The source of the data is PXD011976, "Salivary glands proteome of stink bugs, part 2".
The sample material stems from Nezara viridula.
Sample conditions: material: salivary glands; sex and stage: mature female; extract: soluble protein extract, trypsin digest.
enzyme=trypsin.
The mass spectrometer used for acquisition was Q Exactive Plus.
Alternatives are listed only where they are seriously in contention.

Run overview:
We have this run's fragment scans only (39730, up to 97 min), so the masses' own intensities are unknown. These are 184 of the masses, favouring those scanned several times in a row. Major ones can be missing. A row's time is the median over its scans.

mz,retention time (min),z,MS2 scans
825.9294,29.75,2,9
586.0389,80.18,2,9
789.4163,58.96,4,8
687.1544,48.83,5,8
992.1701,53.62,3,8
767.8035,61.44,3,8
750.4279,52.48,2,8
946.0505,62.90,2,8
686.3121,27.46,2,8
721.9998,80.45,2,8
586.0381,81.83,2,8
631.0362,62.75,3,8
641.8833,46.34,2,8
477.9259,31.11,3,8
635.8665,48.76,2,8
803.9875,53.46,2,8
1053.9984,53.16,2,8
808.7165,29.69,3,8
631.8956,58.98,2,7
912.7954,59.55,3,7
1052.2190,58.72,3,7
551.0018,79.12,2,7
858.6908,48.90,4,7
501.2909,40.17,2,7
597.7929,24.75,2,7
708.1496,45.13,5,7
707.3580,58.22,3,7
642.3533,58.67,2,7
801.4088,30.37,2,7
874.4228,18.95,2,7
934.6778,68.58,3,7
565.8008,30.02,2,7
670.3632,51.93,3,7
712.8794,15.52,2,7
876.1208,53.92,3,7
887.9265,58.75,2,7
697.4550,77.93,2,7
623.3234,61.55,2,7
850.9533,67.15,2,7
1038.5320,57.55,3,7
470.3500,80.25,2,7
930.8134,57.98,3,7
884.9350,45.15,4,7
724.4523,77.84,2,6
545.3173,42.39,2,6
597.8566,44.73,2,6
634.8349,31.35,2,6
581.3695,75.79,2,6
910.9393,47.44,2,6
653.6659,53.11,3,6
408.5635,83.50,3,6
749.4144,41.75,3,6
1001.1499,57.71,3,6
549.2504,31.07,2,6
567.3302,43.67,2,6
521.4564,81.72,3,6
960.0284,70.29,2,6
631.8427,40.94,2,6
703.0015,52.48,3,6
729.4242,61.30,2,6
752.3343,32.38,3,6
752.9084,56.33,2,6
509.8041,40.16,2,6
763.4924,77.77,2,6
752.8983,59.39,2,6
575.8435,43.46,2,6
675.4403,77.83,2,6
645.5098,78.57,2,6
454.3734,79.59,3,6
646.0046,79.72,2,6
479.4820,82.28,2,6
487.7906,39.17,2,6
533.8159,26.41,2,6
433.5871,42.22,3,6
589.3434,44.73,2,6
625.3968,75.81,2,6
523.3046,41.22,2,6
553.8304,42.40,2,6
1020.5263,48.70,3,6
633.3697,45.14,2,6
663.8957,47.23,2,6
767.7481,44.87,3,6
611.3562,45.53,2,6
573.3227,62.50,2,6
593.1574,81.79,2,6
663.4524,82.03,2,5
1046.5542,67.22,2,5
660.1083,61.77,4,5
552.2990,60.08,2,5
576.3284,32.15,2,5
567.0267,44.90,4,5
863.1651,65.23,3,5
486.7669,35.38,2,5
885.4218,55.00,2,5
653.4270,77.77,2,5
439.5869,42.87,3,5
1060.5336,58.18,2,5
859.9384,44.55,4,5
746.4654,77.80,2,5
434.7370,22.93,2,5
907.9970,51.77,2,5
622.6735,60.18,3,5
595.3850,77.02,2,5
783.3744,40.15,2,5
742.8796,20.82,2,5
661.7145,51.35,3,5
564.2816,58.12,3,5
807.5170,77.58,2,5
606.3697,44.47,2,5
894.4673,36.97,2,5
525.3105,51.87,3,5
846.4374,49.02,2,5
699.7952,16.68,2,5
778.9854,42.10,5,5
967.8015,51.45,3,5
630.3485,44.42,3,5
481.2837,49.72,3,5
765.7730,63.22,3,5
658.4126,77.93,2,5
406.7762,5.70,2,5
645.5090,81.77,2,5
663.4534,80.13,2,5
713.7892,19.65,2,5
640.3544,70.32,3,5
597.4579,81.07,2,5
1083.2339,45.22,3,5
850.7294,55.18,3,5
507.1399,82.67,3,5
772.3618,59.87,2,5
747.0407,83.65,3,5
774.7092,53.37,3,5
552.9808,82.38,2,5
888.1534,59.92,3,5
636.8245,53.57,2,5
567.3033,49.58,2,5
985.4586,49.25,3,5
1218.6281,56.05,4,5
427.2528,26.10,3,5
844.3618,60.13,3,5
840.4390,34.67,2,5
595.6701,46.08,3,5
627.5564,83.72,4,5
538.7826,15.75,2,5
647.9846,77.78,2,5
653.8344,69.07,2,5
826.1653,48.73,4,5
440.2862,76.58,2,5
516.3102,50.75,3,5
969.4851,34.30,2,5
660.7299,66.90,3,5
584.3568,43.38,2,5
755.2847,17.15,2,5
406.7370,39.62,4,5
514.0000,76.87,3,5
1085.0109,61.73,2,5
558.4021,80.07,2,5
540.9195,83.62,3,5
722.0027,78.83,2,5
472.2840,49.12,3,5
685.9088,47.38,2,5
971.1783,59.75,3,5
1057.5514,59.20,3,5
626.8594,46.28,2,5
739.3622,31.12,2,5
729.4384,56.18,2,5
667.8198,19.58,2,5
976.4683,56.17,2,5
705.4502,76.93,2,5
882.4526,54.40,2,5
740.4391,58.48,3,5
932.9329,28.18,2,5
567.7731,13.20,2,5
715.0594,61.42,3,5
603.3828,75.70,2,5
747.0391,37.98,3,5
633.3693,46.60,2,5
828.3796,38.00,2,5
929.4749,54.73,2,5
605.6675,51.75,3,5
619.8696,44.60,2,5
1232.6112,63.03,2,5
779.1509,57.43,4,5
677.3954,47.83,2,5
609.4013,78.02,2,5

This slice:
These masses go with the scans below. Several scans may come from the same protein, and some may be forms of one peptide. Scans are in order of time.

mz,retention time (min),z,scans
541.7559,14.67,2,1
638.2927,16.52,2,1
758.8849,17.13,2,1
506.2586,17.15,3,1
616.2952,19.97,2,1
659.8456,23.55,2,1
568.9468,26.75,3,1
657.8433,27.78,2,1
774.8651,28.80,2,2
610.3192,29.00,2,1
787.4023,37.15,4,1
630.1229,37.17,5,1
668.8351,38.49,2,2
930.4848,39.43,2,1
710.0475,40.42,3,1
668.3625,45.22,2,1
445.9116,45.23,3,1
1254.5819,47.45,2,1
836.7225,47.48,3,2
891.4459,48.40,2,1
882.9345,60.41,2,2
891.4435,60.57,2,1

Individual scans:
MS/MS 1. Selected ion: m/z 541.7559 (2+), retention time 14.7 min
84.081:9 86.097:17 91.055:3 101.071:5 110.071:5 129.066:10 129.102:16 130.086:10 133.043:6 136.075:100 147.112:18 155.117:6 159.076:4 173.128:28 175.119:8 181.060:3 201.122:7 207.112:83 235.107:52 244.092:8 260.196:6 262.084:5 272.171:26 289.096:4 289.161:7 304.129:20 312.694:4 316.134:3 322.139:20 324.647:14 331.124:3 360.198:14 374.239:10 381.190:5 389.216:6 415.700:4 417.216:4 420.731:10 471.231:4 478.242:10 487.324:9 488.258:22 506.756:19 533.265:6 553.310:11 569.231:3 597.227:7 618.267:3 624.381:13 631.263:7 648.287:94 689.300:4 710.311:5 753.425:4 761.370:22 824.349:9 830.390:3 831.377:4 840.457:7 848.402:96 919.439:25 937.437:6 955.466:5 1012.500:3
Best match: YASIC(+57.02)QANR
Probability: 99%
Peaks accounted for: 86.097 [L/I immonium]; 101.071 [Q immonium]; 133.043 [C(cam) immonium]; 136.075 [Y immonium]; 159.076 [int AS]; 173.128 [int SI-CO]; 175.119 [y1]; 201.122 [int SI]; 207.112 [a2]; 235.107 [b2]; 289.096 [int C(+57.02)Q]; 289.161 [y2]; 304.129 [b3-H2O]; 316.134 [y5-NH3²⁺]; 322.139 [b3]; 324.647 [y5²⁺]; 360.198 [y3]; 381.190 [y6²⁺]; 415.700 [y7-H2O²⁺]; 417.216 [b4-H2O]; 471.231 [y4-NH3]; 488.258 [y4]; 631.263 [y5-NH3]; 648.287 [y5]; 761.370 [y6]; 830.390 [y7-H2O]; 831.377 [y7-NH3]; 848.402 [y7]; 919.439 [y8]
Likely also present: AGDSEHINLK [z=2] - 129.066 [b2]; 147.112 [y1]; 244.092 [b3]; 260.196 [y2]; 331.124 [b4]; 374.239 [y3]; 487.324 [y4]; 597.227 [b6]; 624.381 [y5]; 710.311 [b7]; 753.425 [y6]; 824.349 [b8]; 840.457 [y7]; 937.437 [b9]; 1012.500 [y9]

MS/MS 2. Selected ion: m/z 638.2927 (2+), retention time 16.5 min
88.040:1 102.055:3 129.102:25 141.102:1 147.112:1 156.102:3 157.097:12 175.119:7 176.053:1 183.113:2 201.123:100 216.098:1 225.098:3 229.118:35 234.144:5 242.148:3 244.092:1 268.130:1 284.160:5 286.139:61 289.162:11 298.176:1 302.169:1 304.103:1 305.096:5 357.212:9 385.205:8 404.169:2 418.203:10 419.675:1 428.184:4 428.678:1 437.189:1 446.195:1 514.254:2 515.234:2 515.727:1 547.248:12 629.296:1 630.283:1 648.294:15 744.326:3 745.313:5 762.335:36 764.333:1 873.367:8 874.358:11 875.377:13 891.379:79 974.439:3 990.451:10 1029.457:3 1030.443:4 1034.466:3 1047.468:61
Best match: DIGVENTEENR
Probability: 99%
Peaks accounted for: 88.040 [a1]; 102.055 [E immonium]; 129.102 [int GV-CO]; 157.097 [int GV]; 175.119 [y1]; 201.123 [a2]; 216.098 [int NT]; 229.118 [b2]; 244.092 [int EN]; 268.130 [b3-H2O]; 286.139 [b3]; 289.162 [y2]; 357.212 [a4]; 385.205 [b4]; 418.203 [y3]; 437.189 [y7-H2O²⁺]; 446.195 [y7²⁺]; 514.254 [b5]; 515.234 [y9-H2O²⁺]; 515.727 [y9-NH3²⁺]; 547.248 [y4]; 630.283 [y5-H2O]; 648.294 [y5]; 744.326 [y6-H2O]; 745.313 [y6-NH3]; 762.335 [y6]; 873.367 [y7-H2O]; 874.358 [y7-NH3]; 891.379 [y7]; 990.451 [y8]; 1029.457 [y9-H2O]; 1030.443 [y9-NH3]; 1047.468 [y9]

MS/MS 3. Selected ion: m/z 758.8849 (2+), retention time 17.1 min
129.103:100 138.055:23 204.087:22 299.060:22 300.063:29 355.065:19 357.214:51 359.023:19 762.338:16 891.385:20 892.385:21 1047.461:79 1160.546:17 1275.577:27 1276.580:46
Compared with scan 2, this peptide measures about 241.18 Da heavier. The peaks in common include scan 2's y6, y7 and y9.
Best match: LKDIGVENTEENR
Probability: 90%
Peaks accounted for: 357.214 [b3]; 762.338 [y6]; 891.385 [y7]; 892.385 [y7 M+1]; 1047.461 [y9]; 1160.546 [y10]; 1275.577 [y11]

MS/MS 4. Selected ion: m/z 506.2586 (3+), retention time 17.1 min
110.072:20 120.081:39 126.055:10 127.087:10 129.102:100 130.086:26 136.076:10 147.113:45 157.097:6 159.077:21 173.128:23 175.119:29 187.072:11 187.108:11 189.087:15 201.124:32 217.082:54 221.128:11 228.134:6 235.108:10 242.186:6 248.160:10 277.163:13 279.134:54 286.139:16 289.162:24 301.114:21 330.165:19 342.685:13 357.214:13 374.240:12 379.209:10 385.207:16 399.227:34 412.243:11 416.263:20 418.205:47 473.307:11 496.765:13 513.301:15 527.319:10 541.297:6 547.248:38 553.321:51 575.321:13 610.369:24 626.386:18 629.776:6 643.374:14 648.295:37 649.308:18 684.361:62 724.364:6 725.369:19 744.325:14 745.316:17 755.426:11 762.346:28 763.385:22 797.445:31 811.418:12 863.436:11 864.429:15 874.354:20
Against scan 2, this peptide measures about 241.18 Da heavier. Recurring here: scan 2's y1, y2, y3, y4, y5 and y6. Moved by the same mass: scan 2's b3 to 527.319 (b5 here), b4 to 626.386 (b6 here), b5 to 755.426 (b7 here).
Best match: LKDIGVENTEENR
Probability: 99%
Peaks accounted for: 175.119 [y1]; 242.186 [b2]; 286.139 [int DIG]; 289.162 [y2]; 357.214 [b3]; 385.207 [int DIGV]; 399.227 [int IGVE]; 418.205 [y3]; 527.319 [b5]; 547.248 [y4]; 626.386 [b6]; 629.776 [y11-NH3²⁺]; 648.295 [y5]; 744.325 [y6-H2O]; 745.316 [y6-NH3]; 755.426 [b7]; 762.346 [y6]; 874.354 [y7-NH3]

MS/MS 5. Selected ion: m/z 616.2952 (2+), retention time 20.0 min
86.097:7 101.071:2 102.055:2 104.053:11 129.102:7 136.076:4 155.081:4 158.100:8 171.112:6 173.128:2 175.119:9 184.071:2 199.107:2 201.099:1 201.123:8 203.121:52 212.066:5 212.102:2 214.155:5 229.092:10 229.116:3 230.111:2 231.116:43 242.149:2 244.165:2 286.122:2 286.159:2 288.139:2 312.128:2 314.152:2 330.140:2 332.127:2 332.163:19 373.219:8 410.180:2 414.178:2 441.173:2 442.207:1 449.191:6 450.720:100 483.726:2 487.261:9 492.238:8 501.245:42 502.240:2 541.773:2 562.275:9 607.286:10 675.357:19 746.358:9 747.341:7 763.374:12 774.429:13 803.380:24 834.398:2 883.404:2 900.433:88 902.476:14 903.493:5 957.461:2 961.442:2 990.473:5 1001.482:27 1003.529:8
Best match: MVTPGMQNPTR
Probability: 90%
Peaks accounted for: 101.071 [Q immonium]; 104.053 [M immonium]; 155.081 [int PG]; 171.112 [int TP-CO]; 173.128 [int VT-CO]; 175.119 [y1]; 199.107 [int TP]; 201.123 [int VT]; 203.121 [a2]; 212.102 [int NP]; 231.116 [b2]; 286.122 [int PGM]; 314.152 [b3-H2O]; 332.163 [b3]; 373.219 [y3]; 414.178 [int PGMQ]; 442.207 [y8-NH3²⁺]; 450.720 [y8²⁺]; 487.261 [y4]; 492.238 [y9-H2O²⁺]; 501.245 [y9²⁺]; 541.773 [y10-H2O²⁺]; 746.358 [y6]; 803.380 [y7]; 883.404 [y8-NH3]; 900.433 [y8]; 1001.482 [y9]

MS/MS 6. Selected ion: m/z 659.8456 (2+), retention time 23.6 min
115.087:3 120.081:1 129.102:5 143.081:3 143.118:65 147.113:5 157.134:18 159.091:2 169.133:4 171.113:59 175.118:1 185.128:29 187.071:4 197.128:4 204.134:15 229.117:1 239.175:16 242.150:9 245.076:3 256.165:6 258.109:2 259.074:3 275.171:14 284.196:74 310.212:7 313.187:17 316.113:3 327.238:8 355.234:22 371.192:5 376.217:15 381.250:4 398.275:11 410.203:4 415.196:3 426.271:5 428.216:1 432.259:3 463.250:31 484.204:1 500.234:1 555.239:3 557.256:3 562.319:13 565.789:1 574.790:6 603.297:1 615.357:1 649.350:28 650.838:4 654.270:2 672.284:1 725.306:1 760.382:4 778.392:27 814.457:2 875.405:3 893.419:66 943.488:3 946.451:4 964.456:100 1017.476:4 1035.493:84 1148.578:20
Best match: GILAADESVSTAGK
Probability: 99%
Peaks accounted for: 115.087 [int AA-CO]; 129.102 [y1-H2O]; 143.081 [int AA]; 143.118 [a2]; 147.113 [y1]; 157.134 [int LA-CO]; 171.113 [b2]; 185.128 [int LA]; 187.071 [int AD]; 204.134 [y2]; 245.076 [int DE]; 256.165 [int LAA]; 258.109 [int AAD]; 275.171 [y3]; 284.196 [b3]; 316.113 [int ADE]; 327.238 [a4]; 355.234 [b4]; 371.192 [int LAAD]; 376.217 [y4]; 398.275 [a5]; 426.271 [b5]; 463.250 [y5]; 562.319 [y6]; 565.789 [y12-H2O²⁺]; 574.790 [y12²⁺]; 649.350 [y7]; 650.838 [prec-H2O²⁺]; 760.382 [y8-H2O]; 778.392 [y8]; 875.405 [y9-H2O]; 893.419 [y9]; 946.451 [y10-H2O]; 964.456 [y10]; 1017.476 [y11-H2O]; 1035.493 [y11]; 1148.578 [y12]

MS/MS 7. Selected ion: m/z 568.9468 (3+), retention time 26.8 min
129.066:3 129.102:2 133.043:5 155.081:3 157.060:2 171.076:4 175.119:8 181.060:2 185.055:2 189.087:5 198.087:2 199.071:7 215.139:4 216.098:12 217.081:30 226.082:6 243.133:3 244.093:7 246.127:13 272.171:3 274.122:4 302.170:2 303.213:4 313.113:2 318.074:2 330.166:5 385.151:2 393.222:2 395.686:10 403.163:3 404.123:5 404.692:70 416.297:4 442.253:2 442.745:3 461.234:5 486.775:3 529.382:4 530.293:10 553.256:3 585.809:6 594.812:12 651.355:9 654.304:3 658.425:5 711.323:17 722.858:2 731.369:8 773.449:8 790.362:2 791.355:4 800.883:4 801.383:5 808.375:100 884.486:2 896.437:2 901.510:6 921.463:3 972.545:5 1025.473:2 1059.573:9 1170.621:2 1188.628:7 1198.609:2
Best match: NEC(+57.02)IESAQDELLKR
Probability: 99%
Peaks accounted for: 133.043 [C(cam) immonium]; 175.119 [y1]; 216.098 [a2]; 226.082 [b2-H2O]; 244.093 [b2]; 303.213 [y2]; 330.166 [int IES]; 385.151 [int EC(+57.02)I-H2O]; 403.163 [int EC(+57.02)I]; 404.123 [b3]; 416.297 [y3]; 442.253 [y7-H2O²⁺]; 442.745 [y7-NH3²⁺]; 486.775 [y8²⁺]; 529.382 [y4]; 530.293 [y9²⁺]; 585.809 [y10-H2O²⁺]; 594.812 [y10²⁺]; 651.355 [y11²⁺]; 658.425 [y5]; 722.858 [y12-NH3²⁺]; 731.369 [y12²⁺]; 773.449 [y6]; 884.486 [y7-NH3]; 901.510 [y7]; 972.545 [y8]; 1059.573 [y9]; 1188.628 [y10]

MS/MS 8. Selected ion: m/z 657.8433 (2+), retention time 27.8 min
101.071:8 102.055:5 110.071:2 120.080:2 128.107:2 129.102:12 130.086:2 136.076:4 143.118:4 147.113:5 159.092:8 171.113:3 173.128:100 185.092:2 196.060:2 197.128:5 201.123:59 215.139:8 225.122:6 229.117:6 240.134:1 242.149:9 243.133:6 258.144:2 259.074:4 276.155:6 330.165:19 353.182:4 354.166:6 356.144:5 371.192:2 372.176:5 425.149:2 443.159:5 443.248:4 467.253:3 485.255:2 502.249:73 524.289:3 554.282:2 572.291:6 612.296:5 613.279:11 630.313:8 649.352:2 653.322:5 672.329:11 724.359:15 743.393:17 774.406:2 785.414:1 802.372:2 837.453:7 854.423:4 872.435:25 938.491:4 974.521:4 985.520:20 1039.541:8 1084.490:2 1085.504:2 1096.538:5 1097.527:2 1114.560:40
Best match: not identified

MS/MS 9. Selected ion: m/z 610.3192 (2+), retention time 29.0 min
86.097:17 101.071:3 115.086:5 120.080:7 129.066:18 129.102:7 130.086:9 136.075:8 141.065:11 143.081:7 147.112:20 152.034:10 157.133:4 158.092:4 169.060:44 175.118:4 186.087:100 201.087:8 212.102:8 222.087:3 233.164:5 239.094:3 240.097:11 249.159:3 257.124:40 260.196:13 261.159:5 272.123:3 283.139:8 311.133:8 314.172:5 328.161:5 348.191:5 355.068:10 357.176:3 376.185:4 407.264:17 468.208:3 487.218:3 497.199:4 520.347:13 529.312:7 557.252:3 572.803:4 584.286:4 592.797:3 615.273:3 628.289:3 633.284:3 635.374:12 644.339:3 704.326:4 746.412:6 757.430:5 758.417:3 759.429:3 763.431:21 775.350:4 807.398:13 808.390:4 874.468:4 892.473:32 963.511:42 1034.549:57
Best match: GQAAEQDLFIK
Probability: 99%
Peaks accounted for: 86.097 [L/I immonium]; 101.071 [Q immonium]; 115.086 [int AA-CO]; 120.080 [F immonium]; 129.102 [y1-H2O]; 130.086 [y1-NH3]; 143.081 [int AA]; 147.112 [y1]; 158.092 [a2]; 169.060 [b2-NH3]; 186.087 [b2]; 201.087 [int AE]; 233.164 [int LF-CO]; 240.097 [b3-NH3]; 257.124 [b3]; 260.196 [y2]; 261.159 [int LF]; 272.123 [int AAE]; 311.133 [b4-NH3]; 328.161 [b4]; 357.176 [int QDL]; 376.185 [int DLF]; 407.264 [y3]; 520.347 [y4]; 572.803 [y10-H2O²⁺]; 635.374 [y5]; 746.412 [y6-NH3]; 763.431 [y6]; 874.468 [y7-H2O]; 892.473 [y7]; 963.511 [y8]; 1034.549 [y9]

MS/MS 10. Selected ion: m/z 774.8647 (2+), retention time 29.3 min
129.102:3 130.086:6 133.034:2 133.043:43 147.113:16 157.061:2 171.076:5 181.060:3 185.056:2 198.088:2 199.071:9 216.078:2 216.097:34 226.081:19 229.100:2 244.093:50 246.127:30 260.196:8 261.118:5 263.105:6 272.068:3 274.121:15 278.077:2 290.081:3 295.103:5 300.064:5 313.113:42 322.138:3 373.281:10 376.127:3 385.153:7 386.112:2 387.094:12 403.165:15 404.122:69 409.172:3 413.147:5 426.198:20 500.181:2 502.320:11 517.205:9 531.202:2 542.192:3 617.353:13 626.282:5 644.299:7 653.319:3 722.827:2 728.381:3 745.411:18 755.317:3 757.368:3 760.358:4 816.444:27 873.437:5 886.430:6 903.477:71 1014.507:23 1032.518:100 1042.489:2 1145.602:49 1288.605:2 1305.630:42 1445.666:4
Relative to scan 7, the neutral mass is about 156.10 Da lighter. Shared peaks include that scan's b2 and b3. Shifted by that mass: that scan's y2 to 147.113 (y1 here), y3 to 260.196 (y2 here), y4 to 373.281 (y3 here), y5 to 502.320 (y4 here), y6 to 617.353 (y5 here).
Best match: NEC(+57.02)IESAQDELLK
Probability: 99%
Peaks accounted for: 129.102 [y1-H2O]; 130.086 [y1-NH3]; 133.043 [C(cam) immonium]; 147.113 [y1]; 216.097 [a2]; 226.081 [b2-H2O]; 244.093 [b2]; 246.127 [int C(+57.02)I-CO]; 260.196 [y2]; 272.068 [int EC(+57.02)-H2O]; 274.121 [int C(+57.02)I]; 290.081 [int EC(+57.02)]; 373.281 [y3]; 376.127 [a3]; 385.153 [int EC(+57.02)I-H2O]; 386.112 [b3-H2O]; 387.094 [b3-NH3]; 403.165 [int EC(+57.02)I]; 404.122 [b3]; 500.181 [b4-NH3]; 502.320 [y4]; 517.205 [b4]; 617.353 [y5]; 653.319 [y11²⁺]; 728.381 [y6-NH3]; 745.411 [y6]; 816.444 [y7]; 903.477 [y8]; 1014.507 [y9-H2O]; 1032.518 [y9]; 1145.602 [y10]; 1288.605 [y11-NH3]; 1305.630 [y11]

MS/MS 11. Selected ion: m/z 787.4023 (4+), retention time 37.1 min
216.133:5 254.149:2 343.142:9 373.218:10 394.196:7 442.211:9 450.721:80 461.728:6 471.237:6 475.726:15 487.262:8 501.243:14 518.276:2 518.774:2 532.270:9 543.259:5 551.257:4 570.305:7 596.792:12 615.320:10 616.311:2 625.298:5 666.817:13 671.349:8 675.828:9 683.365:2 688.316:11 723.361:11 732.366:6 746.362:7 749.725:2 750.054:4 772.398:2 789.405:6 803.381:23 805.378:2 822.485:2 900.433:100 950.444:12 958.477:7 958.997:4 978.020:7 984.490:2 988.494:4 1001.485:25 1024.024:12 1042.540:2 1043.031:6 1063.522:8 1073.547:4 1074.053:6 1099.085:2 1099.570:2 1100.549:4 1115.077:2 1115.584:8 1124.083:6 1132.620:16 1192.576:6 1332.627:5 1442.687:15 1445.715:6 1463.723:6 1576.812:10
Relative to scan 5, the neutral mass is about 1915.00 Da heavier. Recurring here: that scan's y3, y4, y6, y7, y8, y8²⁺, y9 and y9²⁺.
Best match: ALNDHHVYLEGTLLKPNMVTPGMQNPTR
Probability: 99%
Peaks accounted for: 343.142 [int PNM]; 373.218 [y3]; 394.196 [b7²⁺]; 442.211 [y8-NH3²⁺]; 450.721 [y8²⁺]; 471.237 [int KPNM]; 475.726 [b8²⁺]; 487.262 [y4]; 501.243 [y9²⁺]; 532.270 [b9²⁺]; 543.259 [int PNMVT]; 551.257 [b5]; 596.792 [b10²⁺]; 615.320 [y5]; 625.298 [b11²⁺]; 666.817 [b12-H2O²⁺]; 675.828 [b12²⁺]; 688.316 [b6]; 723.361 [b13-H2O²⁺]; 732.366 [b13²⁺]; 746.362 [y6]; 749.725 [b20³⁺]; 750.054 [b20³⁺ M+1]; 803.381 [y7]; 900.433 [y8]; 950.444 [b8]; 978.020 [y18²⁺]; 1001.485 [y9]; 1024.024 [b18²⁺]; 1042.540 [y19²⁺]; 1063.522 [b9]; 1073.547 [b19²⁺]; 1074.053 [b19²⁺ M+1]; 1099.085 [y20²⁺]; 1100.549 [y10]; 1115.077 [b20-H2O²⁺]; 1124.083 [b20²⁺]; 1192.576 [b10]; 1332.627 [b12-H2O]; 1442.687 [y13]; 1445.715 [b13-H2O]; 1463.723 [b13]; 1576.812 [b14]

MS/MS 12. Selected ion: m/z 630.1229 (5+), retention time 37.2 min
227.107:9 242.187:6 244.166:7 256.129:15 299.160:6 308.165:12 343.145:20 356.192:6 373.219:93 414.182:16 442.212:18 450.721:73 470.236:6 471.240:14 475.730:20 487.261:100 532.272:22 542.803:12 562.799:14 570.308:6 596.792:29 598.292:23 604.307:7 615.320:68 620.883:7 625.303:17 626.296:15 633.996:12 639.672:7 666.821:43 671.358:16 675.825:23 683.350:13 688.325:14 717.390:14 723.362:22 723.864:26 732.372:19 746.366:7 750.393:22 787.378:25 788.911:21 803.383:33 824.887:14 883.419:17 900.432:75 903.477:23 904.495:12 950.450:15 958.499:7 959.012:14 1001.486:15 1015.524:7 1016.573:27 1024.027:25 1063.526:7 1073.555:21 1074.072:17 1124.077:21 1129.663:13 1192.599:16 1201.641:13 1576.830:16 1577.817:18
Same neutral mass as scan 11, at another charge and at about the same time. The peaks in common include scan 11's y3, y4, y5, y6, y7, y8, y8²⁺ and y9.
Best match: ALNDHHVYLEGTLLKPNMVTPGMQNPTR
Probability: 99%
Peaks accounted for: 242.187 [int LK]; 256.129 [int TPG]; 299.160 [y5-H2O²⁺]; 308.165 [y5²⁺]; 343.145 [int PNM]; 356.192 [y3-NH3]; 373.219 [y3]; 414.182 [int PGMQ]; 442.212 [y8-NH3²⁺]; 450.721 [y8²⁺]; 470.236 [y4-NH3]; 471.240 [int KPNM]; 475.730 [b8²⁺]; 487.261 [y4]; 532.272 [b9²⁺]; 596.792 [b10²⁺]; 598.292 [y5-NH3]; 615.320 [y5]; 625.303 [b11²⁺]; 666.821 [b12-H2O²⁺]; 675.825 [b12²⁺]; 688.325 [b6]; 723.362 [b13-H2O²⁺]; 723.864 [b13-NH3²⁺]; 732.372 [b13²⁺]; 746.366 [y6]; 787.378 [b7]; 788.911 [b14²⁺]; 803.383 [y7]; 883.419 [y8-NH3]; 900.432 [y8]; 950.450 [b8]; 958.499 [b17²⁺]; 1001.486 [y9]; 1015.524 [b18-NH3²⁺]; 1024.027 [b18²⁺]; 1063.526 [b9]; 1073.555 [b19²⁺]; 1124.077 [b20²⁺]; 1192.599 [b22-NH3²⁺]; 1576.830 [b14]

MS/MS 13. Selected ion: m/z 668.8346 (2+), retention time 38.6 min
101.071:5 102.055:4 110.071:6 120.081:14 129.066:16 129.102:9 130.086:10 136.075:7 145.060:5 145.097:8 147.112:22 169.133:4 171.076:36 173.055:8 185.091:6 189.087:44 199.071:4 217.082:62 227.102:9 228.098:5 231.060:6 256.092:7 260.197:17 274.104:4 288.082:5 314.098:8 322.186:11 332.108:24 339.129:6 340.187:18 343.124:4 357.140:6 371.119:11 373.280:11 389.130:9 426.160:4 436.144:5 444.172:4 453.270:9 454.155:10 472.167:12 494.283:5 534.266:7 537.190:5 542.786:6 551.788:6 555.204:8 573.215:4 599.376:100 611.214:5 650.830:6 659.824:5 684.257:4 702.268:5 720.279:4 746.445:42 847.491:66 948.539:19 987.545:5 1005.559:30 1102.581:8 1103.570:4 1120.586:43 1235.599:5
Best match: TDDGTTFPELLK
Probability: 99%
Peaks accounted for: 102.055 [E immonium]; 120.081 [F immonium]; 129.102 [y1-H2O]; 130.086 [y1-NH3]; 145.060 [int DG-CO]; 147.112 [y1]; 173.055 [int DG]; 189.087 [a2]; 199.071 [b2-H2O]; 217.082 [b2]; 227.102 [int PE]; 231.060 [int DD]; 256.092 [int DGT-H2O]; 260.197 [y2]; 274.104 [int DGT]; 288.082 [int DDG]; 314.098 [b3-H2O]; 332.108 [b3]; 340.187 [int PEL]; 371.119 [b4-H2O]; 373.280 [y3]; 389.130 [b4]; 453.270 [int PELL]; 472.167 [b5-H2O]; 494.283 [y9-H2O²⁺]; 551.788 [y10-H2O²⁺]; 573.215 [b6-H2O]; 599.376 [y5]; 659.824 [prec-H2O²⁺]; 720.279 [b7-H2O]; 746.445 [y6]; 847.491 [y7]; 948.539 [y8]; 987.545 [y9-H2O]; 1005.559 [y9]; 1102.581 [y10-H2O]; 1103.570 [y10-NH3]; 1120.586 [y10]

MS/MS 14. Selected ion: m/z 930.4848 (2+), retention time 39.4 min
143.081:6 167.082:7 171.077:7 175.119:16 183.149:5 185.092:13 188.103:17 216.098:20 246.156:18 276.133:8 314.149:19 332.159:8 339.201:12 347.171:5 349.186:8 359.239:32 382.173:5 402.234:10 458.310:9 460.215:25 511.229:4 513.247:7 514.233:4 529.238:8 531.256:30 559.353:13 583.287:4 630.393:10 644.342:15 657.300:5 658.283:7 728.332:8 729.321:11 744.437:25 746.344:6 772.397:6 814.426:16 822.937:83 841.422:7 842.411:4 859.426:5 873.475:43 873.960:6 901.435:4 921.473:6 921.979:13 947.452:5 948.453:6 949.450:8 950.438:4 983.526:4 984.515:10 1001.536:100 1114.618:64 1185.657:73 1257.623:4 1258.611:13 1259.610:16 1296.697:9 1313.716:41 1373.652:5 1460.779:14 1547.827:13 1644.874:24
Best match: NTPSFQAIQENATVLAR
Probability: 99%
Peaks accounted for: 167.082 [int PS-H2O]; 175.119 [y1]; 185.092 [int PS]; 188.103 [a2]; 216.098 [b2]; 246.156 [y2]; 276.133 [int FQ]; 314.149 [int PSF-H2O]; 332.159 [int PSF]; 347.171 [int FQA]; 359.239 [y3]; 382.173 [b4-H2O]; 458.310 [y4]; 460.215 [int PSFQ]; 529.238 [b5-H2O]; 531.256 [int PSFQA]; 559.353 [y5]; 630.393 [y6]; 644.342 [int PSFQAI]; 657.300 [b6-H2O]; 658.283 [b6-NH3]; 728.332 [b7-H2O]; 729.321 [b7-NH3]; 744.437 [y7]; 746.344 [b7]; 814.426 [y15-NH3²⁺]; 822.937 [y15²⁺]; 841.422 [b8-H2O]; 842.411 [b8-NH3]; 859.426 [b8]; 873.475 [y8]; 921.473 [prec-H2O²⁺]; 921.979 [prec-NH3²⁺]; 983.526 [y9-H2O]; 984.515 [y9-NH3]; 1001.536 [y9]; 1114.618 [y10]; 1185.657 [y11]; 1296.697 [y12-NH3]; 1313.716 [y12]; 1460.779 [y13]; 1547.827 [y14]; 1644.874 [y15]

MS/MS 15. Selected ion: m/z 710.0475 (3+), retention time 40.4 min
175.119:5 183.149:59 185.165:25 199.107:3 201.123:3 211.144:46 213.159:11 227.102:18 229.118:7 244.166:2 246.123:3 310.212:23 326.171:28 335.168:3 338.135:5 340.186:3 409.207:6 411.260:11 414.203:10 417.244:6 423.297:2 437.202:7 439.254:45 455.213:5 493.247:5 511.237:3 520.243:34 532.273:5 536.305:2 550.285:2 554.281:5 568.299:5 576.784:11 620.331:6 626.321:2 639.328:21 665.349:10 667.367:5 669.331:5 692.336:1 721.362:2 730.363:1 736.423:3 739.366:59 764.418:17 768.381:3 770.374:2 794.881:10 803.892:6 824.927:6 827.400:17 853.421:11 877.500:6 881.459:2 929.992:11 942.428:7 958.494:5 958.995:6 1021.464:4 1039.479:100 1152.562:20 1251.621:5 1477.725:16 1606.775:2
Best match: LVPIVEPEVLPDGTHDIER
Probability: 99%
Peaks accounted for: 175.119 [y1]; 183.149 [int PI-CO]; 185.165 [a2]; 199.107 [int EP-CO]; 201.123 [int VE-CO]; 211.144 [int PI]; 213.159 [b2]; 227.102 [int EP]; 229.118 [int VE]; 310.212 [b3]; 326.171 [int VEP]; 335.168 [y5²⁺]; 414.203 [y7²⁺]; 417.244 [y3]; 423.297 [b4]; 439.254 [int PIVE]; 455.213 [int VEPE]; 511.237 [y9-H2O²⁺]; 520.243 [y9²⁺]; 532.273 [y4]; 536.305 [int PIVEP]; 576.784 [y10²⁺]; 626.321 [y11²⁺]; 639.328 [y17³⁺]; 665.349 [int PIVEPE]; 669.331 [y5]; 730.363 [y13-H2O²⁺]; 739.366 [y13²⁺]; 770.374 [y6]; 794.881 [y14-H2O²⁺]; 803.892 [y14²⁺]; 827.400 [y7]; 853.421 [y15²⁺]; 877.500 [b8]; 942.428 [y8]; 958.494 [y17²⁺]; 958.995 [y17²⁺ M+1]; 1021.464 [y9-H2O]; 1039.479 [y9]; 1152.562 [y10]; 1251.621 [y11]; 1477.725 [y13]; 1606.775 [y14]

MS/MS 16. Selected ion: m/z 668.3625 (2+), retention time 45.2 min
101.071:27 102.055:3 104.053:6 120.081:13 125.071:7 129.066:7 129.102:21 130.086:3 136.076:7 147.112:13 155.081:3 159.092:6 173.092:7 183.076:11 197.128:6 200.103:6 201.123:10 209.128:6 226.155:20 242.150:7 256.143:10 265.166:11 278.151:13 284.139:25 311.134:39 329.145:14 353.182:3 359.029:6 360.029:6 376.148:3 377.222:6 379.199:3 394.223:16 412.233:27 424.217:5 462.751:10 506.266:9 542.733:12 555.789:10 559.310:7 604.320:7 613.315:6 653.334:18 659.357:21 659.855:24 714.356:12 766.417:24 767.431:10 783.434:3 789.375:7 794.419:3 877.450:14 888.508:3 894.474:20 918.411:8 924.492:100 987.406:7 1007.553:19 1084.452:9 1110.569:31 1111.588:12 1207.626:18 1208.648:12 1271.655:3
Best match: KPWPLTFSFGR
Probability: 99%
Peaks accounted for: 120.081 [F immonium]; 159.092 [W immonium]; 209.128 [b2-NH3]; 226.155 [b2]; 256.143 [int PW-CO]; 284.139 [int PW]; 394.223 [b3-H2O]; 412.233 [b3]; 462.751 [y8²⁺]; 555.789 [y9²⁺]; 604.320 [y10²⁺]; 613.315 [y5]; 659.357 [prec-H2O²⁺]; 659.855 [prec-NH3²⁺]; 714.356 [y6]; 924.492 [y8]; 1110.569 [y9]; 1207.626 [y10]

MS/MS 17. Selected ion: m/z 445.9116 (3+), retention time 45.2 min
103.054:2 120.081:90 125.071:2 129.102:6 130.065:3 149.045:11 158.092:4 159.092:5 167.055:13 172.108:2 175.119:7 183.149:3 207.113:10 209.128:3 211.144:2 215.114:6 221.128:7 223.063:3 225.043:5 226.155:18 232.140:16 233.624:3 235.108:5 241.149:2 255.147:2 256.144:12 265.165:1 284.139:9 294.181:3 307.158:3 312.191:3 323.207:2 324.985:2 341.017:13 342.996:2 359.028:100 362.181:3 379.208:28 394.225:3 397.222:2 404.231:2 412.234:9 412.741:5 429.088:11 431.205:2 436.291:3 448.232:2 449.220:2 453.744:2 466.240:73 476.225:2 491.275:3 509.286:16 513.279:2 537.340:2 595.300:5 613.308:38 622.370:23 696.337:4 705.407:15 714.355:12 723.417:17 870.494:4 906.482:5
Same neutral mass as scan 16, in a different charge state and at about the same time. The peaks in common include that scan's b2, b3, y5 and y6.
Best match: KPWPLTFSFGR
Probability: 99%
Peaks accounted for: 120.081 [F immonium]; 158.092 [y1-NH3]; 159.092 [W immonium]; 175.119 [y1]; 183.149 [int PL-CO]; 207.113 [int FS-CO]; 209.128 [b2-NH3]; 211.144 [int PL]; 215.114 [y2-NH3]; 226.155 [b2]; 232.140 [y2]; 233.624 [y4²⁺]; 235.108 [int FS]; 255.147 [b4²⁺]; 256.144 [int PW-CO]; 284.139 [int PW]; 294.181 [int PLT-H2O]; 307.158 [y5²⁺]; 312.191 [int PLT]; 362.181 [y3-NH3]; 379.208 [y3]; 394.225 [b3-H2O]; 397.222 [int WPL]; 412.234 [b3]; 448.232 [y4-H2O]; 453.744 [y8-H2O²⁺]; 466.240 [y4]; 491.275 [b4-H2O]; 509.286 [b4]; 595.300 [y5-H2O]; 613.308 [y5]; 622.370 [b5]; 705.407 [b6-H2O]; 714.355 [y6]; 723.417 [b6]; 870.494 [b7]; 906.482 [y8-H2O]

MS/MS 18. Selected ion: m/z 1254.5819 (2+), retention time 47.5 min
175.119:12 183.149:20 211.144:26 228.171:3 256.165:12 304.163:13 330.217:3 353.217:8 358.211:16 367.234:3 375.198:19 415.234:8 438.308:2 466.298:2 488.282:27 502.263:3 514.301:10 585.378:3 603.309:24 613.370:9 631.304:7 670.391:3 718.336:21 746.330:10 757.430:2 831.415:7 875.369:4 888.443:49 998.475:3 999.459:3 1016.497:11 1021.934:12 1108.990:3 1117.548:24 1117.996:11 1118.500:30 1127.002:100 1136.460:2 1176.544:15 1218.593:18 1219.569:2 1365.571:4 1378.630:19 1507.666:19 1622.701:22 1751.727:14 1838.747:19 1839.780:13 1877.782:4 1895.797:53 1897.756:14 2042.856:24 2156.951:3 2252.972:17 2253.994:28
Best match: GVVPLFGSEDEC(+57.02)TTQGLDDLAER
Probability: 99%
Peaks accounted for: 175.119 [y1]; 183.149 [int PL-CO]; 211.144 [int PL]; 228.171 [a3]; 256.165 [b3]; 304.163 [y2]; 353.217 [b4]; 358.211 [int PLF]; 375.198 [y3]; 415.234 [int PLFG]; 438.308 [a5]; 466.298 [b5]; 488.282 [y4]; 502.263 [int PLFGS]; 585.378 [a6]; 603.309 [y5]; 613.370 [b6]; 631.304 [int PLFGSE]; 670.391 [b7]; 718.336 [y6]; 757.430 [b8]; 831.415 [y7]; 888.443 [y8]; 1016.497 [y9]; 1021.934 [y18²⁺]; 1117.548 [y10]; 1117.996 [y20-H2O²⁺]; 1118.500 [y20-NH3²⁺]; 1127.002 [y20²⁺]; 1176.544 [y21²⁺]; 1218.593 [y11]; 1378.630 [y12]; 1507.666 [y13]; 1622.701 [y14]; 1751.727 [y15]; 1877.782 [y17-H2O]; 1895.797 [y17]; 2042.856 [y18]; 2252.972 [y20]; 2253.994 [y20 M+1]

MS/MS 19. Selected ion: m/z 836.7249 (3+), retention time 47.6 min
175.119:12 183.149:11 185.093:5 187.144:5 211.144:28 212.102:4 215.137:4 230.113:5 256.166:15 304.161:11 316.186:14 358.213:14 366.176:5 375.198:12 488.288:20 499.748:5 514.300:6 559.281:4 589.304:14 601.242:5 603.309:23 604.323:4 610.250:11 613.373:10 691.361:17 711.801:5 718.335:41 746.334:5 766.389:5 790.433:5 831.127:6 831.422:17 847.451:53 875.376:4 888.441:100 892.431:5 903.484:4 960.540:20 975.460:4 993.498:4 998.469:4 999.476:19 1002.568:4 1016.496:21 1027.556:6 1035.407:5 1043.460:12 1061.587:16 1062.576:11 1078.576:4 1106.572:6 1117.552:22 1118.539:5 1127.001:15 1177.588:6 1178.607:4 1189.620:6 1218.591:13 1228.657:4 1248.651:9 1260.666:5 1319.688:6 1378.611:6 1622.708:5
The same neutral mass as scan 18, in a different charge state and at about the same time. Shared peaks include scan 18's y7, y8, y9, y10, y11, y12, y14 and y20²⁺.
Best match: GVVPLFGSEDEC(+57.02)TTQGLDDLAER
Probability: 99%
Peaks accounted for: 175.119 [y1]; 183.149 [int PL-CO]; 211.144 [int PL]; 212.102 [int TQ-H2O]; 230.113 [int TQ]; 256.166 [b3]; 304.161 [y2]; 358.213 [int PLF]; 375.198 [y3]; 488.288 [y4]; 499.748 [y9-H2O²⁺]; 559.281 [y10²⁺]; 603.309 [y5]; 613.373 [b6]; 718.335 [y6]; 831.422 [y7]; 888.441 [y8]; 999.476 [y9-NH3]; 1016.496 [y9]; 1117.552 [y10]; 1127.001 [y20²⁺]; 1218.591 [y11]; 1378.611 [y12]; 1622.708 [y14]

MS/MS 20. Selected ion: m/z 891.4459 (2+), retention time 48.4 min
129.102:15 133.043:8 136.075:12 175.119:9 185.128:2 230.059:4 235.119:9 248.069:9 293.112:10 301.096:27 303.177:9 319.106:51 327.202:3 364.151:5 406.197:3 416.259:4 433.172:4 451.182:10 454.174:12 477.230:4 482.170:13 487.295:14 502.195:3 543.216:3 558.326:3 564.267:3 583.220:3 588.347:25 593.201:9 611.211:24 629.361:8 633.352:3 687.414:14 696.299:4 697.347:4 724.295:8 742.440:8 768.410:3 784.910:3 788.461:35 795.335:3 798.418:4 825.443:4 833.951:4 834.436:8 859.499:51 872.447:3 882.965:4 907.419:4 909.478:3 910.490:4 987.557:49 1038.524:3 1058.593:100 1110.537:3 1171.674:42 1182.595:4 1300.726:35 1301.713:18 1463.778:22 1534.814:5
Best match: C(+57.02)SAYEIAQATVTALQR
Probability: 99%
Peaks accounted for: 133.043 [a1]; 136.075 [Y immonium]; 175.119 [y1]; 185.128 [int IA]; 230.059 [b2-H2O]; 248.069 [b2]; 293.112 [int YE]; 301.096 [b3-H2O]; 303.177 [y2]; 319.106 [b3]; 364.151 [int AYE]; 406.197 [int YEI]; 416.259 [y3]; 451.182 [int SAYE]; 454.174 [a4]; 477.230 [int AYEI]; 482.170 [b4]; 487.295 [y4]; 583.220 [a5]; 588.347 [y5]; 593.201 [b5-H2O]; 611.211 [b5]; 687.414 [y6]; 696.299 [a6]; 724.295 [b6]; 788.461 [y7]; 795.335 [b7]; 859.499 [y8]; 987.557 [y9]; 1058.593 [y10]; 1171.674 [y11]; 1300.726 [y12]; 1463.778 [y13]; 1534.814 [y14]

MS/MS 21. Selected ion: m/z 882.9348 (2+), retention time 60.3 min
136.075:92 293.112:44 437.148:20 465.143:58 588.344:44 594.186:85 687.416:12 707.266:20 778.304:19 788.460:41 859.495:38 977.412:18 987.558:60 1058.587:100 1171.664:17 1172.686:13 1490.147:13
Compared with scan 20, the neutral mass is about 17.02 Da lighter. The peaks in common include scan 20's y5, y6, y7, y8, y9, y10 and y11. Shifted by that mass: scan 20's b4 to 465.143, b5 to 594.186, b6 to 707.266, b7 to 778.304.
Best match: C(+39.99)SAYEIAQATVTALQR
Probability: 70%
Not ruled out: other, 30%
Peaks accounted for: 136.075 [Y immonium]; 293.112 [int YE]; 437.148 [a4]; 465.143 [b4]; 588.344 [y5]; 594.186 [b5]; 687.416 [y6]; 707.266 [b6]; 778.304 [b7]; 788.460 [y7]; 859.495 [y8]; 977.412 [b9]; 987.558 [y9]; 1058.587 [y10]; 1171.664 [y11]

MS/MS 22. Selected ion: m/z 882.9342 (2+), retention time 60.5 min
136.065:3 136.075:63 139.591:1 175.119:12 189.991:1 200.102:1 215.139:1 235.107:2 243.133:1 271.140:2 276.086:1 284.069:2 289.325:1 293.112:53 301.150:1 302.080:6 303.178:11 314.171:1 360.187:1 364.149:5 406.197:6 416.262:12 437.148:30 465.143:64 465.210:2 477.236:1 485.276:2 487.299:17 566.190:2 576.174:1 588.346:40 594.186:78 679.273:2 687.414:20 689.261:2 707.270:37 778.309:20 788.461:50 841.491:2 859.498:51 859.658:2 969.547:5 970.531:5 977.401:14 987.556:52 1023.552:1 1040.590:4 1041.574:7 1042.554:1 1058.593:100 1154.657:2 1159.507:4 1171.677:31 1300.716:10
Compared with scan 20, the neutral mass is about 17.02 Da lighter. The peaks in common include that scan's y5, y6, y7, y8, y9, y10, y11 and y12. Shifted by that mass: scan 20's b3 to 302.080, b4 to 465.143, b5 to 594.186, b6 to 707.270, b7 to 778.309.
Best match: C(+39.99)SAYEIAQATVTALQR
Probability: 70%
Not ruled out: other, 30%
Peaks accounted for: 136.075 [Y immonium]; 175.119 [y1]; 200.102 [int AQ]; 215.139 [int EI-CO]; 235.107 [int AY]; 243.133 [int EI]; 271.140 [int AQA]; 284.069 [b3-H2O]; 293.112 [int YE]; 301.150 [int QAT]; 302.080 [b3]; 303.178 [y2]; 314.171 [int EIA]; 364.149 [int AYE]; 406.197 [int YEI]; 416.262 [y3]; 437.148 [a4]; 465.143 [b4]; 477.236 [int AYEI]; 485.276 [y9-H2O²⁺]; 487.299 [y4]; 566.190 [a5]; 576.174 [b5-H2O]; 588.346 [y5]; 594.186 [b5]; 679.273 [a6]; 687.414 [y6]; 689.261 [b6-H2O]; 707.270 [b6]; 778.309 [b7]; 788.461 [y7]; 841.491 [y8-H2O]; 859.498 [y8]; 969.547 [y9-H2O]; 970.531 [y9-NH3]; 977.401 [b9]; 987.556 [y9]; 1040.590 [y10-H2O]; 1041.574 [y10-NH3]; 1058.593 [y10]; 1154.657 [y11-NH3]; 1159.507 [b11-H2O]; 1171.677 [y11]; 1300.716 [y12]

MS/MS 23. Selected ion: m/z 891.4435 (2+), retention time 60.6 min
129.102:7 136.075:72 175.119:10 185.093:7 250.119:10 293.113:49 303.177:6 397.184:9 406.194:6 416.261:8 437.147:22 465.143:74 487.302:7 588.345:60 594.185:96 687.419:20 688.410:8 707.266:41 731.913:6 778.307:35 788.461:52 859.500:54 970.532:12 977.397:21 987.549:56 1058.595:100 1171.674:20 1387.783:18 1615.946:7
The same precursor as scan 20, but 12 min later. Shared peaks include scan 20's y4, y5, y6, y7, y8, y9, y10 and y11.
Best match: C(+57.02)SAYEIAQATVTALQR
Probability: 99%
Peaks accounted for: 136.075 [Y immonium]; 175.119 [y1]; 293.113 [int YE]; 303.177 [y2]; 406.194 [int YEI]; 416.261 [y3]; 487.302 [y4]; 588.345 [y5]; 687.419 [y6]; 788.461 [y7]; 859.500 [y8]; 970.532 [y9-NH3]; 977.397 [b9-NH3]; 987.549 [y9]; 1058.595 [y10]; 1171.674 [y11]

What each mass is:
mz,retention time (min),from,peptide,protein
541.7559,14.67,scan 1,YASIC(+57.02)QANR,Fructose-bisphosphate aldolase (A0A9P0H9V5)
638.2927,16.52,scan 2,DIGVENTEENR,Fructose-bisphosphate aldolase (A0A9P0H9V5)
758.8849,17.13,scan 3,LKDIGVENTEENR,Fructose-bisphosphate aldolase (A0A9P0H9V5)
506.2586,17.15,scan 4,LKDIGVENTEENR,Fructose-bisphosphate aldolase (A0A9P0H9V5)
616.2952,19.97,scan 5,MVTPGMQNPTR,Fructose-bisphosphate aldolase (A0A9P0H9V5)
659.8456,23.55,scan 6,GILAADESVSTAGK,Fructose-bisphosphate aldolase (A0A9P0H9V5)
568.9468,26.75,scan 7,NEC(+57.02)IESAQDELLKR,Fructose-bisphosphate aldolase (A0A9P0H9V5)
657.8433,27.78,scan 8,unknown,-
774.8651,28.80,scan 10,NEC(+57.02)IESAQDELLK,Fructose-bisphosphate aldolase (A0A9P0H9V5)
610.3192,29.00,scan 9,GQAAEQDLFIK,Fructose-bisphosphate aldolase (A0A9P0H9V5)
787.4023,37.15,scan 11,ALNDHHVYLEGTLLKPNMVTPGMQNPTR,Fructose-bisphosphate aldolase (A0A9P0H9V5)
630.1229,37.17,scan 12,ALNDHHVYLEGTLLKPNMVTPGMQNPTR,Fructose-bisphosphate aldolase (A0A9P0H9V5)
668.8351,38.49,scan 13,TDDGTTFPELLK,Fructose-bisphosphate aldolase (A0A9P0H9V5)
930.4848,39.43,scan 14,NTPSFQAIQENATVLAR,Fructose-bisphosphate aldolase (A0A9P0H9V5)
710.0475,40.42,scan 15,LVPIVEPEVLPDGTHDIER,Fructose-bisphosphate aldolase (A0A9P0H9V5)
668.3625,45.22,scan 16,KPWPLTFSFGR,Fructose-bisphosphate aldolase (A0A9P0H9V5)
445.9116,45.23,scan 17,KPWPLTFSFGR,Fructose-bisphosphate aldolase (A0A9P0H9V5)
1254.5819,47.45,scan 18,GVVPLFGSEDEC(+57.02)TTQGLDDLAER,Fructose-bisphosphate aldolase (A0A9P0H9V5)
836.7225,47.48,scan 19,GVVPLFGSEDEC(+57.02)TTQGLDDLAER,Fructose-bisphosphate aldolase (A0A9P0H9V5)
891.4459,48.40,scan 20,C(+57.02)SAYEIAQATVTALQR,Fructose-bisphosphate aldolase (A0A9P0H9V5)
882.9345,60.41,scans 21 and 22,C(+39.99)SAYEIAQATVTALQR (uncertain),"Fructose-bisphosphate aldolase (A0A9P0H9V5), if the peptide is right"
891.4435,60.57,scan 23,C(+57.02)SAYEIAQATVTALQR,Fructose-bisphosphate aldolase (A0A9P0H9V5)

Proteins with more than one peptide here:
- Scans 1, 2, 3, 4, 5, 6, 7, 9, 10, 11, 12, 13, 14, 15, 16, 17, 18, 19, 20 and 23: 15 peptides of Fructose-bisphosphate aldolase (NEZAVI_LOCUS7784, A0A9P0H9V5). These scans cover residues 29-42, 44-56, 88-99, 112-134, 157-201, 216-259, 294-304, 318-331 and 350-360 of its 364 residues. Scans 21 and 22 may belong here too.